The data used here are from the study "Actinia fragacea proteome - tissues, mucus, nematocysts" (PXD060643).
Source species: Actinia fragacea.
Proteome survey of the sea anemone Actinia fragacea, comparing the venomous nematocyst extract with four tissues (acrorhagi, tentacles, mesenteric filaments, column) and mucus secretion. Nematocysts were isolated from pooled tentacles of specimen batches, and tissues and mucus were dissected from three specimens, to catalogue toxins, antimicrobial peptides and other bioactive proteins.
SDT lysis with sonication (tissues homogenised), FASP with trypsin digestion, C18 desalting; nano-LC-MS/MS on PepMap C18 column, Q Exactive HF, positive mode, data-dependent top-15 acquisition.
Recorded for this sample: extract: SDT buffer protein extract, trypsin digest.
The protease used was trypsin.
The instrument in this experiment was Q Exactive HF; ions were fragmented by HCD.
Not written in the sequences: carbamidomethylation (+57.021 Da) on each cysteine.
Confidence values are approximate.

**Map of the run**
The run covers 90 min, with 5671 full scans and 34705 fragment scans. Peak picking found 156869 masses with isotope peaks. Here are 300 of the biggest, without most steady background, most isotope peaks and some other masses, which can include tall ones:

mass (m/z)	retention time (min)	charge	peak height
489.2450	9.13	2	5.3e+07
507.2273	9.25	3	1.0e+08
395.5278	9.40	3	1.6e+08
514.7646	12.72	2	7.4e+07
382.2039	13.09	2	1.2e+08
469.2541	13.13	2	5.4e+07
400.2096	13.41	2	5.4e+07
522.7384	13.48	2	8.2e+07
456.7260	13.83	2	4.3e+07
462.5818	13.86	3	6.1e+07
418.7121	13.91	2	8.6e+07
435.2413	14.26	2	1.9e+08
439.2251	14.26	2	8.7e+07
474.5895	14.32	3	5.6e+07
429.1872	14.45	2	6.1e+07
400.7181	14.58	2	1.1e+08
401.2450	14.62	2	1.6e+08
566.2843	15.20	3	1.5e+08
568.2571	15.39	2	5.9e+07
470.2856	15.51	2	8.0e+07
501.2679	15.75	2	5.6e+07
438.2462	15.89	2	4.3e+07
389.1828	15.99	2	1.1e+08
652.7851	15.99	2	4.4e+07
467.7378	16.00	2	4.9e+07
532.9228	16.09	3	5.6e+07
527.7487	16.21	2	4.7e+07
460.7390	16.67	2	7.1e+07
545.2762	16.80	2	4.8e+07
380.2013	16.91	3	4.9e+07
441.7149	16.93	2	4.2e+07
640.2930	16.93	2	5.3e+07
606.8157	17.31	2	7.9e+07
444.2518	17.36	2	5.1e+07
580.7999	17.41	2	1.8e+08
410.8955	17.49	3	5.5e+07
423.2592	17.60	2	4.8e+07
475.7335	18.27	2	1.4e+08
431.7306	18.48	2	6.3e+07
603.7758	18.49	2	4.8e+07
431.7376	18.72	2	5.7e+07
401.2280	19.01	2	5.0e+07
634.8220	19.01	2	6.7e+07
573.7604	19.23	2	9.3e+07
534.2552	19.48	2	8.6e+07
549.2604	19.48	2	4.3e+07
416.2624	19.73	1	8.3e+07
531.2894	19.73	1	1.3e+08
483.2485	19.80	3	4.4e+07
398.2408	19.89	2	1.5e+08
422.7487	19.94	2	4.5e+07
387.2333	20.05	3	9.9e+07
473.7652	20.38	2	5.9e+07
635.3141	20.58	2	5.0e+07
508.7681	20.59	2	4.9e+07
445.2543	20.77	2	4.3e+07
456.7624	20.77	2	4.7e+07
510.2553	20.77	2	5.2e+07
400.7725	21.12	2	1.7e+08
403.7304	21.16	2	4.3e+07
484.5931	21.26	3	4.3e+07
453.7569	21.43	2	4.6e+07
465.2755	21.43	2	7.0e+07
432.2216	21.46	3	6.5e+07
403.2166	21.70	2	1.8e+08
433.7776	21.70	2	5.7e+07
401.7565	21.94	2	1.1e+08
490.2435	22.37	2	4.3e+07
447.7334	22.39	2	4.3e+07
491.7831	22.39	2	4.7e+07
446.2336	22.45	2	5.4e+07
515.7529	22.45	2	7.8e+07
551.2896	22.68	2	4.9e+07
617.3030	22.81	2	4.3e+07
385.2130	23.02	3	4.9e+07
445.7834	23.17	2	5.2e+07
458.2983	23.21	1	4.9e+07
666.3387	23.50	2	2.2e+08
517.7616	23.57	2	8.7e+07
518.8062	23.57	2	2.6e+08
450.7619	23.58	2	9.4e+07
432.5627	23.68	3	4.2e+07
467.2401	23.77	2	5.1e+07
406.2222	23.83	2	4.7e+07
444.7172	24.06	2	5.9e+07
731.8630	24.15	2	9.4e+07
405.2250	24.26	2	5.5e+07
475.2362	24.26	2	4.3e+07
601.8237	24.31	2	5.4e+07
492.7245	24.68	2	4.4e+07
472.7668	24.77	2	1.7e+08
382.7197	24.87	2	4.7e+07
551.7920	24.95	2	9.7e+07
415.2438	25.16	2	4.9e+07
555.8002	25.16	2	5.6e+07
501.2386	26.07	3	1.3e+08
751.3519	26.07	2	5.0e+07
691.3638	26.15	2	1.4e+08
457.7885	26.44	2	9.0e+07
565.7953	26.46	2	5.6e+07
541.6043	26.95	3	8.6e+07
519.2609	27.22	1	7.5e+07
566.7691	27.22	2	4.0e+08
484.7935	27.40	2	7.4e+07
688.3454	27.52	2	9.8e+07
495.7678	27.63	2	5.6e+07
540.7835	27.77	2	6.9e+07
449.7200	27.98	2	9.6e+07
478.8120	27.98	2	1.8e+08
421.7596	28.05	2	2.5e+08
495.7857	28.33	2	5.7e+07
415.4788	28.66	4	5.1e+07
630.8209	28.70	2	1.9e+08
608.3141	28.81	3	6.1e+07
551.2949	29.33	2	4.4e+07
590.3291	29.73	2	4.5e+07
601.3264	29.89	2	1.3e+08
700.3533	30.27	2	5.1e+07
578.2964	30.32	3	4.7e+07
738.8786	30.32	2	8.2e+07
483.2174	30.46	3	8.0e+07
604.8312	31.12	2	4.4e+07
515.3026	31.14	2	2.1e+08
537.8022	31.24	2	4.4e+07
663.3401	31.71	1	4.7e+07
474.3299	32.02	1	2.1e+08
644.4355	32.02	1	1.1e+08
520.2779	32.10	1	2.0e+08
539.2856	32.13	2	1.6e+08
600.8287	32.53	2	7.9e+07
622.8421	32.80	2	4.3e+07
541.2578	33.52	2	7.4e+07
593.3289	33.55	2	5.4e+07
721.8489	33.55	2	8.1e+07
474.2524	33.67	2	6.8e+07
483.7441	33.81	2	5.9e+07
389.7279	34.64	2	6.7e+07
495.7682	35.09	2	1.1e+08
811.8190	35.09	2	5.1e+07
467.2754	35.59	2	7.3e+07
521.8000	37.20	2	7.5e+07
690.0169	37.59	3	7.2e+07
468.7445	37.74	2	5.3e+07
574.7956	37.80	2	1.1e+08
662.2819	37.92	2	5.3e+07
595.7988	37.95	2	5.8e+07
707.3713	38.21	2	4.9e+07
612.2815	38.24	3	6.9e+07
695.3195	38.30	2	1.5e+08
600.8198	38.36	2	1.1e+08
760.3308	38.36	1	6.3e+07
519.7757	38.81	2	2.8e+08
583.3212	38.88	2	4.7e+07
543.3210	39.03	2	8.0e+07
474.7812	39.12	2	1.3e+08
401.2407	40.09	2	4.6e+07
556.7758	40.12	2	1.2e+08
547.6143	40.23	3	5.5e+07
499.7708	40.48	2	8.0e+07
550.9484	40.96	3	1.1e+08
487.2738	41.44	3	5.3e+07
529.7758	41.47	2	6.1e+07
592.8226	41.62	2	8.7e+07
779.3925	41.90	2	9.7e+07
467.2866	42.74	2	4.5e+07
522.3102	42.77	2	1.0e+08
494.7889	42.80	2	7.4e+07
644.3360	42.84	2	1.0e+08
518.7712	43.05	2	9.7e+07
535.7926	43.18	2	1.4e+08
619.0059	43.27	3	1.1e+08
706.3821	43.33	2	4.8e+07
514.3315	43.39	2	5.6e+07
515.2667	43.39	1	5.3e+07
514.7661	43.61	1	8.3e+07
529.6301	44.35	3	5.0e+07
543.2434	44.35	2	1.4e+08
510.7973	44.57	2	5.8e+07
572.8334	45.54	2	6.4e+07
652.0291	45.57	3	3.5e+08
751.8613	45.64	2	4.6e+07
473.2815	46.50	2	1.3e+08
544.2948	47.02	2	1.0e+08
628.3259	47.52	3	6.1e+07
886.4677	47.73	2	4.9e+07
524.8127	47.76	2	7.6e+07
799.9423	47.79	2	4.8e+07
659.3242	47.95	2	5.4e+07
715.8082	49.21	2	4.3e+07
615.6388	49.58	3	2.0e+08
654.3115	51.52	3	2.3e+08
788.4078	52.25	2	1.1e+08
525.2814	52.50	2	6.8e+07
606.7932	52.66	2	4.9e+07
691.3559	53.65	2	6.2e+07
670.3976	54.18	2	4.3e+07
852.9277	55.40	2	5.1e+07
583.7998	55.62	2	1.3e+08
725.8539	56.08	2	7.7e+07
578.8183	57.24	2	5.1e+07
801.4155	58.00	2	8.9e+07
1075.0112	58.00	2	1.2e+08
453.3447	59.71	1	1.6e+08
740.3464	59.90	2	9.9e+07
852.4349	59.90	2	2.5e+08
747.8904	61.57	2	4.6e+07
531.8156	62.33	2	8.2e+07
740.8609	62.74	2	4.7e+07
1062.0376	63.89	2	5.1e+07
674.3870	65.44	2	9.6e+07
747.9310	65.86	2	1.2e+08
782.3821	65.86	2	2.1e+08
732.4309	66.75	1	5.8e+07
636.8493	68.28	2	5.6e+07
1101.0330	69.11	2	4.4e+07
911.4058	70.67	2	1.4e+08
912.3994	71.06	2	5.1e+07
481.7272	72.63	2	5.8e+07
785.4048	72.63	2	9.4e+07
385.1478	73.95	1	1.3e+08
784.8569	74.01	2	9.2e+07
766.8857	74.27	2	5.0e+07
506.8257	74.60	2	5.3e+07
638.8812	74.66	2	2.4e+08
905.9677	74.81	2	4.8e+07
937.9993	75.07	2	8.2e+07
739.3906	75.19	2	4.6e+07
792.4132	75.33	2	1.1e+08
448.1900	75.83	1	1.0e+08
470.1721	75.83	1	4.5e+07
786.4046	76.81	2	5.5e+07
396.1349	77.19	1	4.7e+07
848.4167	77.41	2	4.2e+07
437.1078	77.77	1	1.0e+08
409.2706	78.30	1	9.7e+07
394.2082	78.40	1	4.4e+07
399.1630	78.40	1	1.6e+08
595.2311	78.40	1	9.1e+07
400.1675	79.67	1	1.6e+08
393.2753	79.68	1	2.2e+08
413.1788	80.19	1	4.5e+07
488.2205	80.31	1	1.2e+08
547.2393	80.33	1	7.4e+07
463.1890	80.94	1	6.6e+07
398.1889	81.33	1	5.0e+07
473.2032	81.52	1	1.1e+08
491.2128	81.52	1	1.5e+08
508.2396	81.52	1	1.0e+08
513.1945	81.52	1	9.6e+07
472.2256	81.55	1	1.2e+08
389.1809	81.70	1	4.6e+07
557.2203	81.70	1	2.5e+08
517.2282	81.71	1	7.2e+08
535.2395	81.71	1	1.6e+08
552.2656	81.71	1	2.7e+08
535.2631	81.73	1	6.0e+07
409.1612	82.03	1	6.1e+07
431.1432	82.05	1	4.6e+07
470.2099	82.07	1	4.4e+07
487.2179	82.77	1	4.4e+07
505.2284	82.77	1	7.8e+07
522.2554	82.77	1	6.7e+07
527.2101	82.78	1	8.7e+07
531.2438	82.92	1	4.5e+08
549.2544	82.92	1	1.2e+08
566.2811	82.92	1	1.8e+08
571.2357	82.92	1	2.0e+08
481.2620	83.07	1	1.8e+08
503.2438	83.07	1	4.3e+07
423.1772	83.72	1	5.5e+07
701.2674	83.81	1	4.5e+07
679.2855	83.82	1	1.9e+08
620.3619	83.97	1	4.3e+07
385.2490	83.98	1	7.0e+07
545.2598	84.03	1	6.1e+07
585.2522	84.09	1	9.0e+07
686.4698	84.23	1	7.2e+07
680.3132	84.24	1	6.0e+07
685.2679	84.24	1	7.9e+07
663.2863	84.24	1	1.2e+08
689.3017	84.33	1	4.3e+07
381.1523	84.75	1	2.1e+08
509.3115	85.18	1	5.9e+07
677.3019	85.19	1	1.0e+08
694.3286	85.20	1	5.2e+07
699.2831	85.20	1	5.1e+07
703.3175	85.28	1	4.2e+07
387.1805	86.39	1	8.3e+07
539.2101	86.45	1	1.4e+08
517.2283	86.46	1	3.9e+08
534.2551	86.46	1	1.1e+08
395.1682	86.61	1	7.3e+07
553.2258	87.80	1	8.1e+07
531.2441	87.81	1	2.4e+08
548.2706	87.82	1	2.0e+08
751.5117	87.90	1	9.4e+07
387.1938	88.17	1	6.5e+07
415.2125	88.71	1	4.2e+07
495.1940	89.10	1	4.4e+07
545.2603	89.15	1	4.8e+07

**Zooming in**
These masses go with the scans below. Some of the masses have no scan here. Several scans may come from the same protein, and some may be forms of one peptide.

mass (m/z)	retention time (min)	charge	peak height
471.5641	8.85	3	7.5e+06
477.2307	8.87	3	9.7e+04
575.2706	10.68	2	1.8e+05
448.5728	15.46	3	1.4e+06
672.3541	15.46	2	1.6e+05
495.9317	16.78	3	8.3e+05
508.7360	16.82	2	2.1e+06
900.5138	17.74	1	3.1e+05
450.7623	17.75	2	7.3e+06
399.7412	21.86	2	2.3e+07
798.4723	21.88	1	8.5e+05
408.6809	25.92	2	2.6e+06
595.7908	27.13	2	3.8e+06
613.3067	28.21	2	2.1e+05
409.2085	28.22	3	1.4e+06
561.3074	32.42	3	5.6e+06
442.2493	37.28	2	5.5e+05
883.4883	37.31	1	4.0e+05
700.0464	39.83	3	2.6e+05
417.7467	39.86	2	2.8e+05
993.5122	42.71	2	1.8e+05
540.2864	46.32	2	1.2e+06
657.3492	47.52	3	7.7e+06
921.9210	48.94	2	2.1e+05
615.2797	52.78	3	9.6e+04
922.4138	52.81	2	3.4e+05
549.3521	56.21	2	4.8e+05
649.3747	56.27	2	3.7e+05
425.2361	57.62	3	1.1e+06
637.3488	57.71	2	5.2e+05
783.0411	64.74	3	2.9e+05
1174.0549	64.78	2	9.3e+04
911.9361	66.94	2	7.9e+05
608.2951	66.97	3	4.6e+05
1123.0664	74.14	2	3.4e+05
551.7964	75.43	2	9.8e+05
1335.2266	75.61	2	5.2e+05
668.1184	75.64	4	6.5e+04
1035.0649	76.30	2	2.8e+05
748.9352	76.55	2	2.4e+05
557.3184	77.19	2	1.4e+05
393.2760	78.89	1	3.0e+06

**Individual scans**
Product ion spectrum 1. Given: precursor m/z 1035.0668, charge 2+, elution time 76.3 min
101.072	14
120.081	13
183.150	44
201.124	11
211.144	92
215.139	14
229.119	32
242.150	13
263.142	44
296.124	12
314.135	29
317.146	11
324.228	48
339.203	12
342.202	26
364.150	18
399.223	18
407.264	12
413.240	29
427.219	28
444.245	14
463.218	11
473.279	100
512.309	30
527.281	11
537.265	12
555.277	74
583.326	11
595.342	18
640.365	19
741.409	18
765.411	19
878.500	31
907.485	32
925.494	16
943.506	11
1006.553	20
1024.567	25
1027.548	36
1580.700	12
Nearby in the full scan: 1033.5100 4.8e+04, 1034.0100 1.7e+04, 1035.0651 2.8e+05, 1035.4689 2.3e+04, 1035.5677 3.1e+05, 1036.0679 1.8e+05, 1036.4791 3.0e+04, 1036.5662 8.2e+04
Fragment matches:
  101.072 Q immonium
  263.142 y2
  296.124 internal PSE-H2O
  314.135 internal PSE
  324.228 internal PLL
  339.203 internal IQP
  342.202 b3
  399.223 internal TTVP
  413.240 b4
  427.219 internal PSEI
  473.279 y4
  512.309 b5
  555.277 internal PSEIQ
  640.365 b6
  741.409 b7
  925.494 b9-H2O
  943.506 b9
  1024.567 b10-H2O
  1027.548 y9
Peptide call: VLEAVQTTTVPSEIQPLLM, very strong, 99%
Source protein: Aminopeptidase N-like (LOC116293747, A0A6P8HWU7, Actinia tenebrosa)

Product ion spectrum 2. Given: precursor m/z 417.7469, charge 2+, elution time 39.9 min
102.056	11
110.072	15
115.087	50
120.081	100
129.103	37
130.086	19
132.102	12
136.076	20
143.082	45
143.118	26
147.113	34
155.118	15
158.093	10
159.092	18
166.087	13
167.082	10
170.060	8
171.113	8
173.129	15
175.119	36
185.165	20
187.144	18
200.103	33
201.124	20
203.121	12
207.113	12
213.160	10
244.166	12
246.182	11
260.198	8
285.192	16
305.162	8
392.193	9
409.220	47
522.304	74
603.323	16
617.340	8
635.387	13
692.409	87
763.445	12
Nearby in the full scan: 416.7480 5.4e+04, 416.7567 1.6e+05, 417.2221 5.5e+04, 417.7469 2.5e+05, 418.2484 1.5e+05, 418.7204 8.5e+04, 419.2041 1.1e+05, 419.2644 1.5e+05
Fragment matches:
  115.087 a2
  120.081 F immonium
  143.082 b2
  143.118 internal GL-CO
  158.093 y1-NH3
  171.113 internal GL
  173.129 internal IS-CO
  175.119 y1
  200.103 b3
  201.124 internal IS
  305.162 y2-NH3
  392.193 y3-NH3
  409.220 y3
  522.304 y4
  635.387 y5
  692.409 y6
  763.445 y7
Peptide call: AAGLISFR, very strong, 99%
Source protein: EIF-2-alpha kinase activator GCN1-like (LOC116287287, A0A6P8H2I4, Actinia tenebrosa)

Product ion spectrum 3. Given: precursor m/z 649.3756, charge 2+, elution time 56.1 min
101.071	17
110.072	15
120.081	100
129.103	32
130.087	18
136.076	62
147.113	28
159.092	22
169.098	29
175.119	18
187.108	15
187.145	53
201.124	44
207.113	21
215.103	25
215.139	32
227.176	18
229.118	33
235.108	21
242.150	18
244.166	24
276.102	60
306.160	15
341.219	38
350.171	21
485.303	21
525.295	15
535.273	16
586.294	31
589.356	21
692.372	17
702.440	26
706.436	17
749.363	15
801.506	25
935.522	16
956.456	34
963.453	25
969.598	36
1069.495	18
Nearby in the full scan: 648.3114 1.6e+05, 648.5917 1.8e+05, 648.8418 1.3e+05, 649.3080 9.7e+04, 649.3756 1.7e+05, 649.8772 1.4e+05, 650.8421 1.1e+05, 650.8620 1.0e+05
Fragment matches: no ion series assigned
Peptide call: no peptide assigned

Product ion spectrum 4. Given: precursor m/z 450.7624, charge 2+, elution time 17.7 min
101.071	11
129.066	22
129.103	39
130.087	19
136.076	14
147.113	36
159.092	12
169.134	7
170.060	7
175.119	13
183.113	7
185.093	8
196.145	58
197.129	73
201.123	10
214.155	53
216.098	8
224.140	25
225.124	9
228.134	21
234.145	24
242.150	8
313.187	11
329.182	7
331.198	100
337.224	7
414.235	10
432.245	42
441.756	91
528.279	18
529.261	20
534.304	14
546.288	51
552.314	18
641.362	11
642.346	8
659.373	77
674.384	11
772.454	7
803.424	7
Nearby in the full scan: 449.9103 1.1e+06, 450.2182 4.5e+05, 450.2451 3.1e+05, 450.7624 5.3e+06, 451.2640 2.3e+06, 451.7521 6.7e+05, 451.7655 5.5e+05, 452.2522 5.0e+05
Fragment matches:
  101.071 a1
  129.103 y1-H2O
  130.087 y1-NH3
  147.113 y1
  185.093 internal PS
  214.155 a2
  216.098 internal NT
  224.140 b2-H2O
  225.124 b2-NH3
  228.134 internal LN
  234.145 y2
  242.150 b2
  313.187 y3-H2O
  329.182 internal LNT
  331.198 y3
  337.224 b3-H2O
  414.235 y4-H2O
  432.245 y4
  441.756 p-H2O^2
  528.279 y5-H2O
  529.261 y5-NH3
  546.288 y5
  552.314 b5-H2O
  641.362 y6-H2O
  642.346 y6-NH3
  659.373 y6
  772.454 y7
Peptide call: QILNTPSK, very strong, 99%
Source protein: Uncharacterized protein LOC116294163 (LOC116294163, A0A6P8HR47, Actinia tenebrosa)

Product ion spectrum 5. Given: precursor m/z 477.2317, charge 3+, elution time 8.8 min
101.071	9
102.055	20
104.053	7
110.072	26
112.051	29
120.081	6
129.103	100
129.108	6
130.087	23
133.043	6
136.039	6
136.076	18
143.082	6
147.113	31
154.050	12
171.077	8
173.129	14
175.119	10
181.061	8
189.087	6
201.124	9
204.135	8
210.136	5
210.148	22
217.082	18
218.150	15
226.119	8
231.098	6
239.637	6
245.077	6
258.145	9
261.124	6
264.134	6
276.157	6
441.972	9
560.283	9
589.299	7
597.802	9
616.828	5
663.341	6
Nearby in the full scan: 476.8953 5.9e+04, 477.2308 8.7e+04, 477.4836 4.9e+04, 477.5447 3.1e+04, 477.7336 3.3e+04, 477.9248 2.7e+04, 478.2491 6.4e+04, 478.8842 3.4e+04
Fragment matches:
  102.055 E immonium
  104.053 M immonium
  129.103 y1-H2O
  130.087 y1-NH3
  136.076 Y immonium
  147.113 y1
  171.077 b2-CH4SO
  201.124 y2-NH3
  218.150 y2
  239.637 y4^2
  589.299 y5-H2O
  597.802 y10^2
Peptide call: SM[Oxidation]TDKDKEPYAK at M+1, moderate, 75%
Source protein: High mobility group protein B1-like isoform X1 (LOC116287348, A0A6P8HBL0, Actinia tenebrosa), if the peptide is right

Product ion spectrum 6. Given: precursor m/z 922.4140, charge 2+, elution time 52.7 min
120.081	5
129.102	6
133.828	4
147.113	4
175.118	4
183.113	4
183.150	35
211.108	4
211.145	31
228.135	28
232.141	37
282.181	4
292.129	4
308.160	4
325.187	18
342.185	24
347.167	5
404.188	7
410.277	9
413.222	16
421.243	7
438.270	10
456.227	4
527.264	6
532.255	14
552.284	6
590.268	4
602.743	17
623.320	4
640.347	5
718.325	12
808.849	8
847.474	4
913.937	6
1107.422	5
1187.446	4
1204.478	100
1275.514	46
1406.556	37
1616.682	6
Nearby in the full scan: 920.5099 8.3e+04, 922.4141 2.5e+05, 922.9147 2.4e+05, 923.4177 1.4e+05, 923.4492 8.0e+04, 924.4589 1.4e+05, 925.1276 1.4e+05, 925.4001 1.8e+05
Fragment matches:
  175.118 y1
  183.150 internal PI-CO
  211.108 b2-NH3
  211.145 internal PI
  228.135 b2
  232.141 y2
  308.160 b3-NH3
  325.187 b3
  342.185 internal PIM
  347.167 y3
  404.188 y4
  410.277 a4
  413.222 internal PIMA
  421.243 b4-NH3
  438.270 b4
  456.227 internal NPIM
  552.284 b5-NH3
  590.268 y5
  602.743 y10^2
  623.320 b6-NH3
  640.347 b6
  718.325 y6
  808.849 y14^2
  1107.422 y9
  1187.446 y10-NH3
  1204.478 y10
  1275.514 y11
  1406.556 y12
  1616.682 y14
Peptide call: LNPIMAPCNDQWGN[Deamidated]GR, very strong, 98%
Source protein: Ferritin (LOC116295309, A0A6P8HU65, Actinia tenebrosa)

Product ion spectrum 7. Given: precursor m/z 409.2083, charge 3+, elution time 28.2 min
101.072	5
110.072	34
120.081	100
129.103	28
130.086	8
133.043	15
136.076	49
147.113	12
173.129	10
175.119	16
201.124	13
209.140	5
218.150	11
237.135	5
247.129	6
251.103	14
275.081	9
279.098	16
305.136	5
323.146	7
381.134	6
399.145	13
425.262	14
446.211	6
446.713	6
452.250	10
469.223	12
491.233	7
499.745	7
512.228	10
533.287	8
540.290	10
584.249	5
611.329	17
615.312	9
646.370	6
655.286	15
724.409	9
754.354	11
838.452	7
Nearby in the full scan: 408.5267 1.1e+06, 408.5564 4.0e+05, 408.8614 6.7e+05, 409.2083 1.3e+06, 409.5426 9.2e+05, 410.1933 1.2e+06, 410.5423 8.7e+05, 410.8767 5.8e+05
Fragment matches:
  101.072 a2
  110.072 H immonium
  133.043 C(cam) immonium
  175.119 y1
  425.262 y3
  491.233 y8-NH3^2
  499.745 y8^2
  540.290 y4
  611.329 y5
  724.409 y6
  838.452 y7
Peptide call: AGVCNLADHLR, very strong, 99%
Source protein: Ferritin (LOC116295309, A0A6P8HU65, Actinia tenebrosa)

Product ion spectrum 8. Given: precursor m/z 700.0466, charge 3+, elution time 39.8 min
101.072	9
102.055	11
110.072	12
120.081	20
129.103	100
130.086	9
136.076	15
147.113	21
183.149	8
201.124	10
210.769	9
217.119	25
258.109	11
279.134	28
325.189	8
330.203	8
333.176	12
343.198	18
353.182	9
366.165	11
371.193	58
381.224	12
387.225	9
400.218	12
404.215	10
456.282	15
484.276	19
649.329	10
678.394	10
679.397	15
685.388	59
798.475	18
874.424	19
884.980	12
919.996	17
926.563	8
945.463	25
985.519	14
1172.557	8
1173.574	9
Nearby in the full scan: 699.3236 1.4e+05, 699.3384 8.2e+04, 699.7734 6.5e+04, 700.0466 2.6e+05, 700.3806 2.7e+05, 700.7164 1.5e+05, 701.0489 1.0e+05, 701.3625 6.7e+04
Fragment matches: no ion series assigned
Peptide call: no confident match

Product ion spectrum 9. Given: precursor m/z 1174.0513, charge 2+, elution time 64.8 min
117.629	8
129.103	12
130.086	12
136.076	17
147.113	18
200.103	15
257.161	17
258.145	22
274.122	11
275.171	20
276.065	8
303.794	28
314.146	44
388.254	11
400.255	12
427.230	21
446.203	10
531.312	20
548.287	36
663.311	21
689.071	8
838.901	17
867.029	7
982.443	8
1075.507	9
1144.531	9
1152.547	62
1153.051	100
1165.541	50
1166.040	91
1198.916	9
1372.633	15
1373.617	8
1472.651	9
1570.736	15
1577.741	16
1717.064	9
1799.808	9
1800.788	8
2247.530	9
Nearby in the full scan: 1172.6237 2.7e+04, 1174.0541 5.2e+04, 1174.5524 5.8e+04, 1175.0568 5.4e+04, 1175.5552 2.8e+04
Fragment matches:
  129.103 y1-H2O
  130.086 y1-NH3
  147.113 y1
  200.103 b2
  257.161 y2-H2O
  258.145 y2-NH3
  275.171 y2
  314.146 b3
  388.254 y3
  427.230 b4
  548.287 y4
  663.311 y5
  838.901 y14^2
  1165.541 p-NH3^2
  1166.040 p-NH3^2 isotope
  1472.651 b13
  1577.741 y13
  1799.808 b16
Peptide call: [Carbamyl]-GVNIEDVGACREELVDCLQK, strong, 85%
Source protein: Uncharacterized protein LOC116288555 isoform X2 (LOC116288555, A0A6P8HF24, Actinia tenebrosa)

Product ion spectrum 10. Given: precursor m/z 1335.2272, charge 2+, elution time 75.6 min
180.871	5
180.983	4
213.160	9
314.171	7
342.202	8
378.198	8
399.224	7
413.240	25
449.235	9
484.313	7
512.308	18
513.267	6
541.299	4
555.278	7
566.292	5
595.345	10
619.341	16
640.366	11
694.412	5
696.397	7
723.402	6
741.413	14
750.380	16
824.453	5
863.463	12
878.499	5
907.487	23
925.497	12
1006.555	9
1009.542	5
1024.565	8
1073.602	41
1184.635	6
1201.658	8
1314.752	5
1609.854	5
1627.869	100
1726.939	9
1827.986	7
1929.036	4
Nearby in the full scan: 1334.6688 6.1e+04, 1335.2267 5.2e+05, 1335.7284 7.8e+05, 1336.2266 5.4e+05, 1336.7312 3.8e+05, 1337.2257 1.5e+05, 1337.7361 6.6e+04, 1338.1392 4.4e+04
Compared with scan 1, this peptide measures about 600.32 Da heavier. The peaks in common include scan 1's b3, b4, b5, b6 and b7. Moved by the same mass: scan 1's y2 to 863.463 (y9 here), y4 to 1073.602 (y11 here), y9 to 1627.869 (y16 here).
Fragment matches:
  213.160 b2
  314.171 internal LEA
  342.202 b3
  378.198 y4
  399.224 internal TTVP
  413.240 b4
  449.235 y5
  484.313 a5
  512.308 b5
  555.278 internal PSEIQ
  619.341 y7
  640.366 b6
  723.402 b7-H2O
  741.413 b7
  750.380 y8
  824.453 b8-H2O
  863.463 y9
  925.497 b9-H2O
  1024.565 b10-H2O
  1073.602 y11
  1184.635 y12-NH3
  1201.658 y12
  1314.752 y13
  1609.854 y16-H2O
  1627.869 y16
  1726.939 y17
  1827.986 y18
  1929.036 y19
Peptide call: VLEAVQTTTVPSEIQPLLMGLAGSSK, very strong, 99%
Source protein: Aminopeptidase N-like (LOC116293747, A0A6P8HWU7, Actinia tenebrosa)

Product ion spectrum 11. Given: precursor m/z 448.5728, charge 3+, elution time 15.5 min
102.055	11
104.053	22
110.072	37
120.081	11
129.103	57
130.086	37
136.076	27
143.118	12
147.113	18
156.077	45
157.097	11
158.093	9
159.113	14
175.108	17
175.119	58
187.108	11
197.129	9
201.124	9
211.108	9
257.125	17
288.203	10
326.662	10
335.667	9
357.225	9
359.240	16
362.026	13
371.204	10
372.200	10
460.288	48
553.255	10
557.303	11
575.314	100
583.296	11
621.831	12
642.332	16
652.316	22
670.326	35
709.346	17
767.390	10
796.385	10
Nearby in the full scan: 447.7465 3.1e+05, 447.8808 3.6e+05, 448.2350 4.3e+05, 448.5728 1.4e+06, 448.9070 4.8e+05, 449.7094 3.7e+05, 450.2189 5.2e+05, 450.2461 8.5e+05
Fragment matches:
  158.093 y1-NH3
  159.113 internal SV-CO
  175.119 y1
  187.108 internal SV
  288.203 y2
  326.662 b6-H2O^2
  335.667 b6^2
  359.240 y3
  372.200 b3
  460.288 y4
  557.303 y5-H2O
  575.314 y5
  583.296 b5
  621.831 y11^2
  642.332 a6
  652.316 b6-H2O
  670.326 b6
Peptide call: TNRPNSVDTALR, very strong, 99%
Source protein: vesicle-fusing ATPase (LOC116302752, A0A6P8IMB3, Actinia tenebrosa)

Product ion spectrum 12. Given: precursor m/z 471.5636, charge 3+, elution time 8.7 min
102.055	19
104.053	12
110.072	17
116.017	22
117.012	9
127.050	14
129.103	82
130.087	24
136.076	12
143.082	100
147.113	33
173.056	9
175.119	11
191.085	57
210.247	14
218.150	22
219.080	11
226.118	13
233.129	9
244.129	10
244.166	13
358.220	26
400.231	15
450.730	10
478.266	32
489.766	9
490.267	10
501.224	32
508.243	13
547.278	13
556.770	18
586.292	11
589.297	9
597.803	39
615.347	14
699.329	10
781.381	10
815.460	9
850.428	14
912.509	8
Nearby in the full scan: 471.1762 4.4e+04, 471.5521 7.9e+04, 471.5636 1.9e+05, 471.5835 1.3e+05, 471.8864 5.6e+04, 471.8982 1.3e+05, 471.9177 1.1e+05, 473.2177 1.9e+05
Fragment matches:
  102.055 E immonium
  104.053 M immonium
  129.103 y1-H2O
  130.087 y1-NH3
  136.076 Y immonium
  147.113 y1
  191.085 a2
  218.150 y2
  219.080 b2
  478.266 y4
  489.766 y8^2
  490.267 y8^2 isotope
  547.278 y9^2
  589.297 y5-H2O
  597.803 y10^2
  850.428 y7
Peptide call: SMTDKDKEPYAK, very strong, 99%
Source protein: High mobility group protein B1-like isoform X1 (LOC116287348, A0A6P8HBL0, Actinia tenebrosa)

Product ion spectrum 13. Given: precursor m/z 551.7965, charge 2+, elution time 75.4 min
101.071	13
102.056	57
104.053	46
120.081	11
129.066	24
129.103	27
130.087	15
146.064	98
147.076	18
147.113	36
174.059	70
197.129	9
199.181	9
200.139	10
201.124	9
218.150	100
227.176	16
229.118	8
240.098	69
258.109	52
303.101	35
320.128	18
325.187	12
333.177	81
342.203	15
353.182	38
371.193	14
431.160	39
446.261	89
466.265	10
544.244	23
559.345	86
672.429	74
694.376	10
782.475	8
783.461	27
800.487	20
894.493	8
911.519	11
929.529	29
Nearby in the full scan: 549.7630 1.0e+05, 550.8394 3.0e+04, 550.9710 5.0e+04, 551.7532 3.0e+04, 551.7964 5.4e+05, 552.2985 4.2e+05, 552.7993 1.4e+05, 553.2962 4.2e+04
Fragment matches:
  101.071 Q immonium
  102.056 E immonium
  104.053 M immonium
  129.103 y1-H2O
  130.087 y1-NH3
  146.064 a1
  147.113 y1
  174.059 b1
  199.181 internal LL-CO
  200.139 y2-H2O
  201.124 y2-NH3
  218.150 y2
  227.176 internal LL
  229.118 internal LD
  240.098 internal EQ-H2O
  258.109 internal EQ
  303.101 b2
  333.177 y3
  342.203 internal LLD
  353.182 internal EQL-H2O
  371.193 internal EQL
  431.160 b3
  446.261 y4
  544.244 b4
  559.345 y5
  672.429 y6
  782.475 y7-H2O
  783.461 y7-NH3
  800.487 y7
  911.519 y8-H2O
  929.529 y8
Peptide call: [Acetyl]-MEQLLLDAK, very strong, 99%
Source protein: FGFR1 oncogene partner 2 homolog (LOC116306592, A0A6P8IZC2, Actinia tenebrosa)

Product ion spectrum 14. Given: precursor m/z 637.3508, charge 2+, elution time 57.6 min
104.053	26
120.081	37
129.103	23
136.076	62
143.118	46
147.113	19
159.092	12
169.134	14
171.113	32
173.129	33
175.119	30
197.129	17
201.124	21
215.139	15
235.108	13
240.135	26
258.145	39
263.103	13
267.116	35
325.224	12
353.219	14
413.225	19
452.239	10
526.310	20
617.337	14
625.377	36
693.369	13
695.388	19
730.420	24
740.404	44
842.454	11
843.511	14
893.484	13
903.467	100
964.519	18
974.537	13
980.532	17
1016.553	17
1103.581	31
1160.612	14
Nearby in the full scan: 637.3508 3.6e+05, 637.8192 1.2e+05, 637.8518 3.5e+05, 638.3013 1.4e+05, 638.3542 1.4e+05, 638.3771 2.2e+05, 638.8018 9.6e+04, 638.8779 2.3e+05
Fragment matches:
  104.053 M immonium
  143.118 a2
  171.113 b2
  175.119 y1
  617.337 y5
  730.420 y6
  843.511 y7
  1103.581 y9
  1160.612 y10
Peptide call: IGMEILNSIQR, strong, 90%
Source protein: Afadin- and alpha-actinin-binding protein B-like (LOC116298948, A0A6P8I4A2, Actinia tenebrosa)

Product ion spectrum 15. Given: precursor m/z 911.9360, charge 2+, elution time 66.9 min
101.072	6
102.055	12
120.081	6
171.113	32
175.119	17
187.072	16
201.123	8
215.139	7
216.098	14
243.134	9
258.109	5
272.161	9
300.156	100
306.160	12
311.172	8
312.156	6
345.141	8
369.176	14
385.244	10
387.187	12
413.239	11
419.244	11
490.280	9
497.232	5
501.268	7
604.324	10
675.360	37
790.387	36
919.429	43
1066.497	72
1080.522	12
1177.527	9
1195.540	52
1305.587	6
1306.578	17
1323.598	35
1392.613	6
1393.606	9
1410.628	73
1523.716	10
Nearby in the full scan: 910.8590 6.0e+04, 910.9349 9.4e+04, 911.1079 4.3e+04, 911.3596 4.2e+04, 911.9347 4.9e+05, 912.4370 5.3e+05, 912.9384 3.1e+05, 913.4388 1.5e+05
Fragment matches:
  101.072 Q immonium
  102.055 E immonium
  120.081 F immonium
  171.113 b2
  175.119 y1
  187.072 internal GE
  201.123 internal LS
  215.139 internal EL-CO
  216.098 internal SQ
  243.134 internal EL
  258.109 internal QE
  272.161 a3
  300.156 b3
  306.160 y2
  345.141 internal SQE
  385.244 a4
  387.187 internal GELS
  413.239 b4
  419.244 y3
  490.280 y4
  604.324 y5
  675.360 y6
  790.387 y7
  919.429 y8
  1066.497 y9
  1177.527 y10-H2O
  1195.540 y10
  1305.587 y11-H2O
  1306.578 y11-NH3
  1323.598 y11
  1392.613 y12-H2O
  1393.606 y12-NH3
  1410.628 y12
  1523.716 y13
Peptide call: IGELSQEFEDANALMR, very strong, 99%
Source protein: Uncharacterized protein LOC116294163 (LOC116294163, A0A6P8HR47, Actinia tenebrosa)

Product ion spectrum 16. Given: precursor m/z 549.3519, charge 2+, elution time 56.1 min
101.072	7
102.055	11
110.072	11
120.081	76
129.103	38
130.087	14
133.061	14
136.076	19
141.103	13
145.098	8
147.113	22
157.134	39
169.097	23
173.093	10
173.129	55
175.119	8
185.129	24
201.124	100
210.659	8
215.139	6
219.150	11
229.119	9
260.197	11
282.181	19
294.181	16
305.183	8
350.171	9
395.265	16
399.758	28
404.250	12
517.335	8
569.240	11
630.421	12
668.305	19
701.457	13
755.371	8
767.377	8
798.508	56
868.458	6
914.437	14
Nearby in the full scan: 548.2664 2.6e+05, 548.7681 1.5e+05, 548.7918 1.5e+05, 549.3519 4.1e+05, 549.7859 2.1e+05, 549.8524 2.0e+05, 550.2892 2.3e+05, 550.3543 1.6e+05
Fragment matches:
  129.103 y1-H2O
  130.087 y1-NH3
  141.103 internal PA-CO
  147.113 y1
  157.134 internal AL-CO
  169.097 internal PA
  173.129 a2
  185.129 internal AL
  201.124 b2
  282.181 b3-H2O
  305.183 y3
  395.265 internal PALI
  399.758 y8^2
  404.250 y4
  517.335 y5
  630.421 y6
  701.457 y7
  798.508 y8
Peptide call: SLVPALIVSAK, very strong, 99%
Source protein: EIF-2-alpha kinase activator GCN1-like (LOC116287287, A0A6P8H2I4, Actinia tenebrosa)

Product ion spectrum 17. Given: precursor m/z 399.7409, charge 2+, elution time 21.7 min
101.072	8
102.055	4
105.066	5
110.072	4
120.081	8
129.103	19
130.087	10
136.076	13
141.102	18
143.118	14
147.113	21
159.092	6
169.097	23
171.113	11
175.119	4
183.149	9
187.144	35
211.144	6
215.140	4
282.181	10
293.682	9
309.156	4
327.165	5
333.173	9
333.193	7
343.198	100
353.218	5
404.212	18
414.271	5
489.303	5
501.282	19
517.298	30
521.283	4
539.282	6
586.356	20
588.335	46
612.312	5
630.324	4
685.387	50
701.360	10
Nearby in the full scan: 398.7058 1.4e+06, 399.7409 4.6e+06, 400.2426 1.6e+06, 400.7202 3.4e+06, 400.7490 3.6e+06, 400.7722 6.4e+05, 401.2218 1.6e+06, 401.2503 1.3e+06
Fragment matches:
  102.055 E immonium
  129.103 y1-H2O
  130.087 y1-NH3
  141.102 internal PA-CO
  147.113 y1
  169.097 internal PA
  183.149 a2
  211.144 b2
  282.181 b3
  333.173 y3
  343.198 y7^2
  353.218 internal PALA
  404.212 y4
  517.298 y5
  539.282 internal PALAGE
  588.335 y6
  685.387 y7
Peptide call: IPALAGEK, very strong, 99%
Source protein: High mobility group protein B1-like isoform X1 (LOC116287348, A0A6P8HBL0, Actinia tenebrosa)

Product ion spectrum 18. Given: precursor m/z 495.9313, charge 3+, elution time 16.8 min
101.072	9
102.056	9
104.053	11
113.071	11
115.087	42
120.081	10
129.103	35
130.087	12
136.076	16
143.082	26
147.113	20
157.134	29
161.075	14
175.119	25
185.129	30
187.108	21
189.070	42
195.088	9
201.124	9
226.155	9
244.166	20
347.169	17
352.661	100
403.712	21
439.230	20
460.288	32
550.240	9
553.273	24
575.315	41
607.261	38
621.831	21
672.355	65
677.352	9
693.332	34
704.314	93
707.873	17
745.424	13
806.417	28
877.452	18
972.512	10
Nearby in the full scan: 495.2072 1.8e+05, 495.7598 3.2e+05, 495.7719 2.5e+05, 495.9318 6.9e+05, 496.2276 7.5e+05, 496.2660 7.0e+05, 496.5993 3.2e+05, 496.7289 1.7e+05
Relative to scan 11, the neutral mass is about 142.08 Da heavier. Shared peaks include scan 11's y1, y4, y5 and y11^2.
Fragment matches:
  115.087 a2
  143.082 b2
  175.119 y1
  460.288 y4
  575.315 y5
  621.831 y11^2
  672.355 y12^2
  707.873 y13^2
  972.512 y9
Peptide call: AATNRPNSVDTALR, very strong, 99%
Source protein: vesicle-fusing ATPase (LOC116302752, A0A6P8IMB3, Actinia tenebrosa)

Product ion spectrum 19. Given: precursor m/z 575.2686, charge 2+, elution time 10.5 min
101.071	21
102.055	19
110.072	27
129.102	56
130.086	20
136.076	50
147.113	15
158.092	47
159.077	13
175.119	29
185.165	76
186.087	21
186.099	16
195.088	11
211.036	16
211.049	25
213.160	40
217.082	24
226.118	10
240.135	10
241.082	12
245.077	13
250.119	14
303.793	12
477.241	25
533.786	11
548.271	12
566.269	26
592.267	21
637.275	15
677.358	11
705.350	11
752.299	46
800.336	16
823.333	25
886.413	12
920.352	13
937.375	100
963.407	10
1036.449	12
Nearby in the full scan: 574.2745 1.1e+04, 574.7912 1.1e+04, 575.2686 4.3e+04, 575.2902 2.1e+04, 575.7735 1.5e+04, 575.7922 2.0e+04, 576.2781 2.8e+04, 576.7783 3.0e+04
Fragment matches:
  158.092 y1-NH3
  175.119 y1
  185.165 a2
  186.087 internal NA
  213.160 b2
  217.082 internal DT
  477.241 y4
  566.269 p-H2O^2
  592.267 y5
  752.299 y6
  823.333 y7
  920.352 y8-NH3
  937.375 y8
  1036.449 y9
Peptide call: IVNACDTSNR, very strong, 99%
Source protein: alpha-mannosidase (LOC116306334, A0A6P8J3R6, Actinia tenebrosa)

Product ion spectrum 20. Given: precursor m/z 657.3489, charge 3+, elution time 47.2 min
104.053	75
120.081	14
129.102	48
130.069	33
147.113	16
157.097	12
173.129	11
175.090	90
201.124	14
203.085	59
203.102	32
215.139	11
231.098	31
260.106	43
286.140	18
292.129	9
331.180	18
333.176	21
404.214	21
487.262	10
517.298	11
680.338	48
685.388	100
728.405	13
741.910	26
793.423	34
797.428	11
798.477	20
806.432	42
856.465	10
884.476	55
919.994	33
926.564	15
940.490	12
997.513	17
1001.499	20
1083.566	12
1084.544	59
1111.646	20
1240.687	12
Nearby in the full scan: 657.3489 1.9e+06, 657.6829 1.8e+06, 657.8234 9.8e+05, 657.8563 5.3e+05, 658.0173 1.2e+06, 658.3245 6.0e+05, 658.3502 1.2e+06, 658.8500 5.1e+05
Fragment matches: no ion series assigned
Peptide call: none found

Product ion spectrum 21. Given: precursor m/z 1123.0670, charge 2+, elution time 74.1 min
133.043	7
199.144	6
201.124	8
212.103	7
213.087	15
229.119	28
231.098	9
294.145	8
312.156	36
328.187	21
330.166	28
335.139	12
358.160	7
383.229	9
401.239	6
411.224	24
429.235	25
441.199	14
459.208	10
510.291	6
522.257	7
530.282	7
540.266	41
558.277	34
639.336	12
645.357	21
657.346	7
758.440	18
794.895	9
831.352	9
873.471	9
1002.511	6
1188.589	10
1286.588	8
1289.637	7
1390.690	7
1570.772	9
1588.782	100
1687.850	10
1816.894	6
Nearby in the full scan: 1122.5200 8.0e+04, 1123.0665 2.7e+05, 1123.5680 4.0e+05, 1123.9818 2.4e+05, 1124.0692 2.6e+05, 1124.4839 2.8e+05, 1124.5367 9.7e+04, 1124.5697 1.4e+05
Fragment matches:
  199.144 internal VV
  201.124 internal TV
  213.087 b2-H2O
  229.119 internal VE
  231.098 b2
  312.156 b3-H2O
  328.187 internal VVE
  330.166 b3
  358.160 internal EDI
  401.239 a4
  411.224 b4-H2O
  429.235 b4
  530.282 a5
  540.266 b5-H2O
  558.277 b5
  639.336 b6-H2O
  645.357 y7
  657.346 b6
  758.440 y8
  794.895 y15^2
  873.471 y9
  1002.511 y10
  1188.589 y11
  1289.637 y12
  1390.690 y13
  1570.772 y15-H2O
  1588.782 y15
  1687.850 y16
  1816.894 y17
Peptide call: ETVVEVPTTTWEDIGGLDGVK, very strong, 99%
Source protein: vesicle-fusing ATPase (LOC116302752, A0A6P8IMB3, Actinia tenebrosa)

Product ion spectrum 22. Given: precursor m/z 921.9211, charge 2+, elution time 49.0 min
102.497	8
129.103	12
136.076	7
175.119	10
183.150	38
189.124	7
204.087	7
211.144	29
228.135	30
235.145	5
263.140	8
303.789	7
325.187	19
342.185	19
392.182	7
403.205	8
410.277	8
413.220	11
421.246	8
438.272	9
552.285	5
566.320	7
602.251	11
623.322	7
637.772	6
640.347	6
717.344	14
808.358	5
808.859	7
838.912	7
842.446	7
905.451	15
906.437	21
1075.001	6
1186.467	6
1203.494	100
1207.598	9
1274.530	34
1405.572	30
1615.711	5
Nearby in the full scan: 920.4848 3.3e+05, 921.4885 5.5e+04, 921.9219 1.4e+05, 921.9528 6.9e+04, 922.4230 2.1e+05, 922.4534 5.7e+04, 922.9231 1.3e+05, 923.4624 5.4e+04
Against scan 6, the neutral mass is about 0.99 Da lighter. The peaks in common include that scan's b2, b3, b4, b6 and y1. Shifted by that mass, divided by the ion's charge: that scan's y4 to 403.205, y6 to 717.344, y10 to 1203.494, y10^2 to 602.251, y11 to 1274.530.
Fragment matches:
  175.119 y1
  183.150 internal PI-CO
  211.144 internal PI
  228.135 b2
  325.187 b3
  342.185 internal PIM
  403.205 y4
  410.277 a4
  413.220 internal PIMA
  421.246 b4-NH3
  438.272 b4
  552.285 b5-NH3
  602.251 y10^2
  623.322 b6-NH3
  637.772 y11^2
  640.347 b6
  717.344 y6
  808.358 y14^2
  808.859 y14^2 isotope
  1186.467 y10-NH3
  1203.494 y10
  1274.530 y11
  1405.572 y12
  1615.711 y14
Peptide call: LNPIMAPCNDQWGNGR, very strong, 98%
Source protein: Ferritin (LOC116295309, A0A6P8HU65, Actinia tenebrosa)

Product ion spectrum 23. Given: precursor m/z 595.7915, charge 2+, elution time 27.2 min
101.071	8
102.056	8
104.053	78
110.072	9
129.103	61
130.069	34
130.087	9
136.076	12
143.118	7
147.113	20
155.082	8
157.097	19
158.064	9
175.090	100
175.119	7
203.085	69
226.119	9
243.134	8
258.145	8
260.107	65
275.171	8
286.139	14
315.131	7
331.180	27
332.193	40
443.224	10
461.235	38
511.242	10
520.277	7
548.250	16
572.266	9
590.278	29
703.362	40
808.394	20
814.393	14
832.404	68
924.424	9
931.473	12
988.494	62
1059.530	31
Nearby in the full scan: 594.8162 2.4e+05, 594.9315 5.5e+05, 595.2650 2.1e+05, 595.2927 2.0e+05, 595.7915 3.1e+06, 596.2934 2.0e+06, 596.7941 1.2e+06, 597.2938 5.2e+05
Fragment matches: no ion series assigned
Peptide call: no peptide assigned

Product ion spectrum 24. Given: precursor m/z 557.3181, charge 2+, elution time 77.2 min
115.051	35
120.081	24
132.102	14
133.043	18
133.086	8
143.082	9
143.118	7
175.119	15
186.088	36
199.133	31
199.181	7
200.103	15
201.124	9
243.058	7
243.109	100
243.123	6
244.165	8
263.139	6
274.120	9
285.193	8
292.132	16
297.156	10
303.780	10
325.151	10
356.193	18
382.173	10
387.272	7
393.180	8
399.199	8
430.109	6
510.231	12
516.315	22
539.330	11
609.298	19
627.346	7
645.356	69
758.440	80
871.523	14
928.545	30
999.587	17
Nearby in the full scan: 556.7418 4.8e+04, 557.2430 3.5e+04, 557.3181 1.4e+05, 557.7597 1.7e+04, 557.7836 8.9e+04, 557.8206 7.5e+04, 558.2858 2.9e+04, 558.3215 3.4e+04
Fragment matches:
  175.119 y1
  243.109 b2
  356.193 b3
  516.315 y4
  627.346 y5-H2O
  645.356 y5
  758.440 y6
  871.523 y7
  999.587 y8
Peptide call: NQILELEVR, very strong, 98%
Source protein: Myosin-2 heavy chain-like (LOC116288511, A0A6P8HF31, Actinia tenebrosa)

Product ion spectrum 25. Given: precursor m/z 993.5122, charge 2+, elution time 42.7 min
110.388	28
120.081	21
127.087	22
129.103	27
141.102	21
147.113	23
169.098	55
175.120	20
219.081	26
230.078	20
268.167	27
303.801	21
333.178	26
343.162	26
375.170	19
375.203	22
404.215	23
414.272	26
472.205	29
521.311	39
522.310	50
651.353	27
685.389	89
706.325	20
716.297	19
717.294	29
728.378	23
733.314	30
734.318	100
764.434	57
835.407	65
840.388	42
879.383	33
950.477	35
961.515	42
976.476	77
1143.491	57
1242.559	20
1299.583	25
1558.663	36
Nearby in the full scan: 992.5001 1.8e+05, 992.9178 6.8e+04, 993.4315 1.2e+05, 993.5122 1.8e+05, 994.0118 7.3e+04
Fragment matches: no ion series assigned
Peptide call: no peptide assigned

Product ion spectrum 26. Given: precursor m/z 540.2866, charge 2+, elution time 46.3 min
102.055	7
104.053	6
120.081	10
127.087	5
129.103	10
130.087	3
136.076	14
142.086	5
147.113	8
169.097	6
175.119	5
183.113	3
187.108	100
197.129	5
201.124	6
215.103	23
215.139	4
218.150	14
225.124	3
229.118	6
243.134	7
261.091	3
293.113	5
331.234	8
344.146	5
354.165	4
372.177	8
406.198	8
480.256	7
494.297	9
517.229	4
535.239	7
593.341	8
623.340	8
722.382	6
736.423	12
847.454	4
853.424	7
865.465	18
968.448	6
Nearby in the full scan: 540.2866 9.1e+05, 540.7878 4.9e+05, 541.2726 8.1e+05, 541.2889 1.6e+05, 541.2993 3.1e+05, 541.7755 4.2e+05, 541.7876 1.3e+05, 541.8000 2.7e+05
Fragment matches:
  102.055 E immonium
  129.103 y1-H2O
  130.087 y1-NH3
  136.076 Y immonium
  147.113 y1
  187.108 a2
  201.124 y2-NH3
  215.103 b2
  215.139 internal EL-CO
  218.150 y2
  225.124 internal EL-H2O
  229.118 internal VE
  243.134 internal EL
  293.113 internal EY
  331.234 y3
  344.146 b3
  354.165 internal ELE-H2O
  372.177 internal ELE
  406.198 internal LEY
  494.297 y4
  535.239 internal ELEY
  623.340 y5
  736.423 y6
  847.454 y7-H2O
  865.465 y7
Peptide call: DVELEYIAK, very strong, 99%
Source protein: vesicle-fusing ATPase (LOC116302752, A0A6P8IMB3, Actinia tenebrosa)

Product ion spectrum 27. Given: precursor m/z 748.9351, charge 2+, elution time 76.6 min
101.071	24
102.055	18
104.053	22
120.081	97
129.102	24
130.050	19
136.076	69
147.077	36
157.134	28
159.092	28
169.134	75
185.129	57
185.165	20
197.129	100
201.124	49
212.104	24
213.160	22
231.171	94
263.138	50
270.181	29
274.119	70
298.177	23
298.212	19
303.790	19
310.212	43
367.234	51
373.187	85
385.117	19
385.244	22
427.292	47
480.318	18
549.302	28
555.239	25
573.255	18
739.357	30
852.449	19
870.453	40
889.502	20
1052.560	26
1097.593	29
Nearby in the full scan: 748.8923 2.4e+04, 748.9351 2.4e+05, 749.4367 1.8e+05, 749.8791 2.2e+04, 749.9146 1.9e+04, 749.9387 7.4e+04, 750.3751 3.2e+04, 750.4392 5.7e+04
Fragment matches:
  102.055 E immonium
  157.134 a2
  185.129 b2
  213.160 y2-H2O
  231.171 y2
  298.177 internal VTP
  298.212 b3
  310.212 internal PVL
  367.234 b4-H2O
  385.244 b4
  427.292 y4
  480.318 b5-H2O
  852.449 b9-H2O
  870.453 b9
  1052.560 b11-H2O
Peptide call: ALLSIDEGAVTPVLV, strong, 90%
Source protein: carbonyl reductase (NADPH) (LOC116298141, A0A6P8I3G2, Actinia tenebrosa)

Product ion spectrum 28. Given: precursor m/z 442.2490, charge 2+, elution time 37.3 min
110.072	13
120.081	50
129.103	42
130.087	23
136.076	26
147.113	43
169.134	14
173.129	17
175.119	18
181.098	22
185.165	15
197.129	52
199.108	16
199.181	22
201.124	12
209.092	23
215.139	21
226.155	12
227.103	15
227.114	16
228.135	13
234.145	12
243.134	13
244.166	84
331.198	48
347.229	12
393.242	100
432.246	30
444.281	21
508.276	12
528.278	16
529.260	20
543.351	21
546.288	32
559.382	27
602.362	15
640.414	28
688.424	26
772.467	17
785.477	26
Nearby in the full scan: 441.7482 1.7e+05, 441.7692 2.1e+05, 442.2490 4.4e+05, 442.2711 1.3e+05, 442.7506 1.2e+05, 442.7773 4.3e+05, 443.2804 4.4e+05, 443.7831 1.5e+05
Against scan 4, the neutral mass is about 17.03 Da lighter. Shared peaks include scan 4's y1, y2, y3, y4 and y5.
Fragment matches:
  129.103 y1-H2O
  130.087 y1-NH3
  147.113 y1
  197.129 a2
  234.145 y2
  331.198 y3
  432.246 y4
  528.278 y5-H2O
  529.260 y5-NH3
  546.288 y5
Peptide call: [Gln->pyro-Glu]-QILNTPSK, very strong, 99%
Source protein: Uncharacterized protein LOC116294163 (LOC116294163, A0A6P8HR47, Actinia tenebrosa)

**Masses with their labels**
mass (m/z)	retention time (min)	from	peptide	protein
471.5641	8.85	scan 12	SMTDKDKEPYAK	High mobility group protein B1-like isoform X1 (A0A6P8HBL0)
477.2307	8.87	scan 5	SM[Oxidation]TDKDKEPYAK at M+1 (uncertain)	High mobility group protein B1-like isoform X1 (A0A6P8HBL0), if the peptide is right
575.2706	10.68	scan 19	IVNACDTSNR	alpha-mannosidase (A0A6P8J3R6)
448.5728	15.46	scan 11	TNRPNSVDTALR	vesicle-fusing ATPase (A0A6P8IMB3)
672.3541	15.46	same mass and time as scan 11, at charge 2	TNRPNSVDTALR	vesicle-fusing ATPase (A0A6P8IMB3)
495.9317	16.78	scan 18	AATNRPNSVDTALR	vesicle-fusing ATPase (A0A6P8IMB3)
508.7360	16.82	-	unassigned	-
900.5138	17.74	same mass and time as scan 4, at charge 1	QILNTPSK	Uncharacterized protein LOC116294163 (A0A6P8HR47)
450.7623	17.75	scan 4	QILNTPSK	Uncharacterized protein LOC116294163 (A0A6P8HR47)
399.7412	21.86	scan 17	IPALAGEK	High mobility group protein B1-like isoform X1 (A0A6P8HBL0)
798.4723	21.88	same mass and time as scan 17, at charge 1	IPALAGEK	High mobility group protein B1-like isoform X1 (A0A6P8HBL0)
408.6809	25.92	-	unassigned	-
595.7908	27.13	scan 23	unassigned	-
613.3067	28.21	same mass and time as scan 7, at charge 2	AGVCNLADHLR	Ferritin (A0A6P8HU65)
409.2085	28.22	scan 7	AGVCNLADHLR	Ferritin (A0A6P8HU65)
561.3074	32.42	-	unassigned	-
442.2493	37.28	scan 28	[Gln->pyro-Glu]-QILNTPSK	Uncharacterized protein LOC116294163 (A0A6P8HR47)
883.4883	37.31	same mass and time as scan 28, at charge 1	[Gln->pyro-Glu]-QILNTPSK	Uncharacterized protein LOC116294163 (A0A6P8HR47)
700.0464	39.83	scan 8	unassigned	-
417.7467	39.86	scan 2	AAGLISFR	EIF-2-alpha kinase activator GCN1-like (A0A6P8H2I4)
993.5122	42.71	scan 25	unassigned	-
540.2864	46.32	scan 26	DVELEYIAK	vesicle-fusing ATPase (A0A6P8IMB3)
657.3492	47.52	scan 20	unassigned	-
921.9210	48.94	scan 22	LNPIMAPCNDQWGNGR	Ferritin (A0A6P8HU65)
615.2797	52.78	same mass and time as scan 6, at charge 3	LNPIMAPCNDQWGN[Deamidated]GR	Ferritin (A0A6P8HU65)
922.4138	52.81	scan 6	LNPIMAPCNDQWGN[Deamidated]GR	Ferritin (A0A6P8HU65)
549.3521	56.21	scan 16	SLVPALIVSAK	EIF-2-alpha kinase activator GCN1-like (A0A6P8H2I4)
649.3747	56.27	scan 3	unassigned	-
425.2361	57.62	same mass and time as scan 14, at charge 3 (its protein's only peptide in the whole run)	IGMEILNSIQR	Afadin- and alpha-actinin-binding protein B-like (A0A6P8I4A2) (rests on one peptide)
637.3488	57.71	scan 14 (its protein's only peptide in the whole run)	IGMEILNSIQR	Afadin- and alpha-actinin-binding protein B-like (A0A6P8I4A2) (rests on one peptide)
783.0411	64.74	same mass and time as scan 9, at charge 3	[Carbamyl]-GVNIEDVGACREELVDCLQK	Uncharacterized protein LOC116288555 isoform X2 (A0A6P8HF24)
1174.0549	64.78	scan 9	[Carbamyl]-GVNIEDVGACREELVDCLQK	Uncharacterized protein LOC116288555 isoform X2 (A0A6P8HF24)
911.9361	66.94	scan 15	IGELSQEFEDANALMR	Uncharacterized protein LOC116294163 (A0A6P8HR47)
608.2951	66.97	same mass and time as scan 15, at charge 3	IGELSQEFEDANALMR	Uncharacterized protein LOC116294163 (A0A6P8HR47)
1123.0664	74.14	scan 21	ETVVEVPTTTWEDIGGLDGVK	vesicle-fusing ATPase (A0A6P8IMB3)
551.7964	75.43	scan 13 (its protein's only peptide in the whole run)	[Acetyl]-MEQLLLDAK	FGFR1 oncogene partner 2 homolog (A0A6P8IZC2) (rests on one peptide)
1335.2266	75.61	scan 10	VLEAVQTTTVPSEIQPLLMGLAGSSK	Aminopeptidase N-like (A0A6P8HWU7)
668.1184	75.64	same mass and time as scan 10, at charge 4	VLEAVQTTTVPSEIQPLLMGLAGSSK	Aminopeptidase N-like (A0A6P8HWU7)
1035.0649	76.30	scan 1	VLEAVQTTTVPSEIQPLLM	Aminopeptidase N-like (A0A6P8HWU7)
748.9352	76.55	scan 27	ALLSIDEGAVTPVLV	carbonyl reductase (NADPH) (A0A6P8I3G2)
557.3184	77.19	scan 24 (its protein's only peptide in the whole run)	NQILELEVR	Myosin-2 heavy chain-like (A0A6P8HF31) (rests on one peptide)
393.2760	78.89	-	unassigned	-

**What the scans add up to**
- Scans 1 and 10: 2 peptides of Aminopeptidase N-like (LOC116293747, A0A6P8HWU7, Actinia tenebrosa). These scans cover residues 33-58 of its 187 residues.
- Scans 2 and 16: 2 peptides of EIF-2-alpha kinase activator GCN1-like (LOC116287287, A0A6P8H2I4, Actinia tenebrosa). These scans cover residues 819-826 and 2594-2604 of its 2677 residues.
- Scans 4, 15 and 28: 2 peptides of Uncharacterized protein LOC116294163 (LOC116294163, A0A6P8HR47, Actinia tenebrosa). These scans cover residues 84-99 and 104-111 of its 253 residues.
- Scans 6, 7 and 22: 2 peptides of Ferritin (LOC116295309, A0A6P8HU65, Actinia tenebrosa). These scans cover residues 24-34 and 133-148 of its 225 residues.
- Scans 11, 18, 21 and 26: 4 peptides of vesicle-fusing ATPase (LOC116302752, A0A6P8IMB3, Actinia tenebrosa). These scans cover residues 340-353, 461-481 and 664-672 of its 806 residues.
- Scans 12 and 17: 2 peptides of High mobility group protein B1-like isoform X1 (LOC116287348, A0A6P8HBL0, Actinia tenebrosa). These scans cover residues 174-181 and 184-195 of its 258 residues. Scan 5 may belong here too.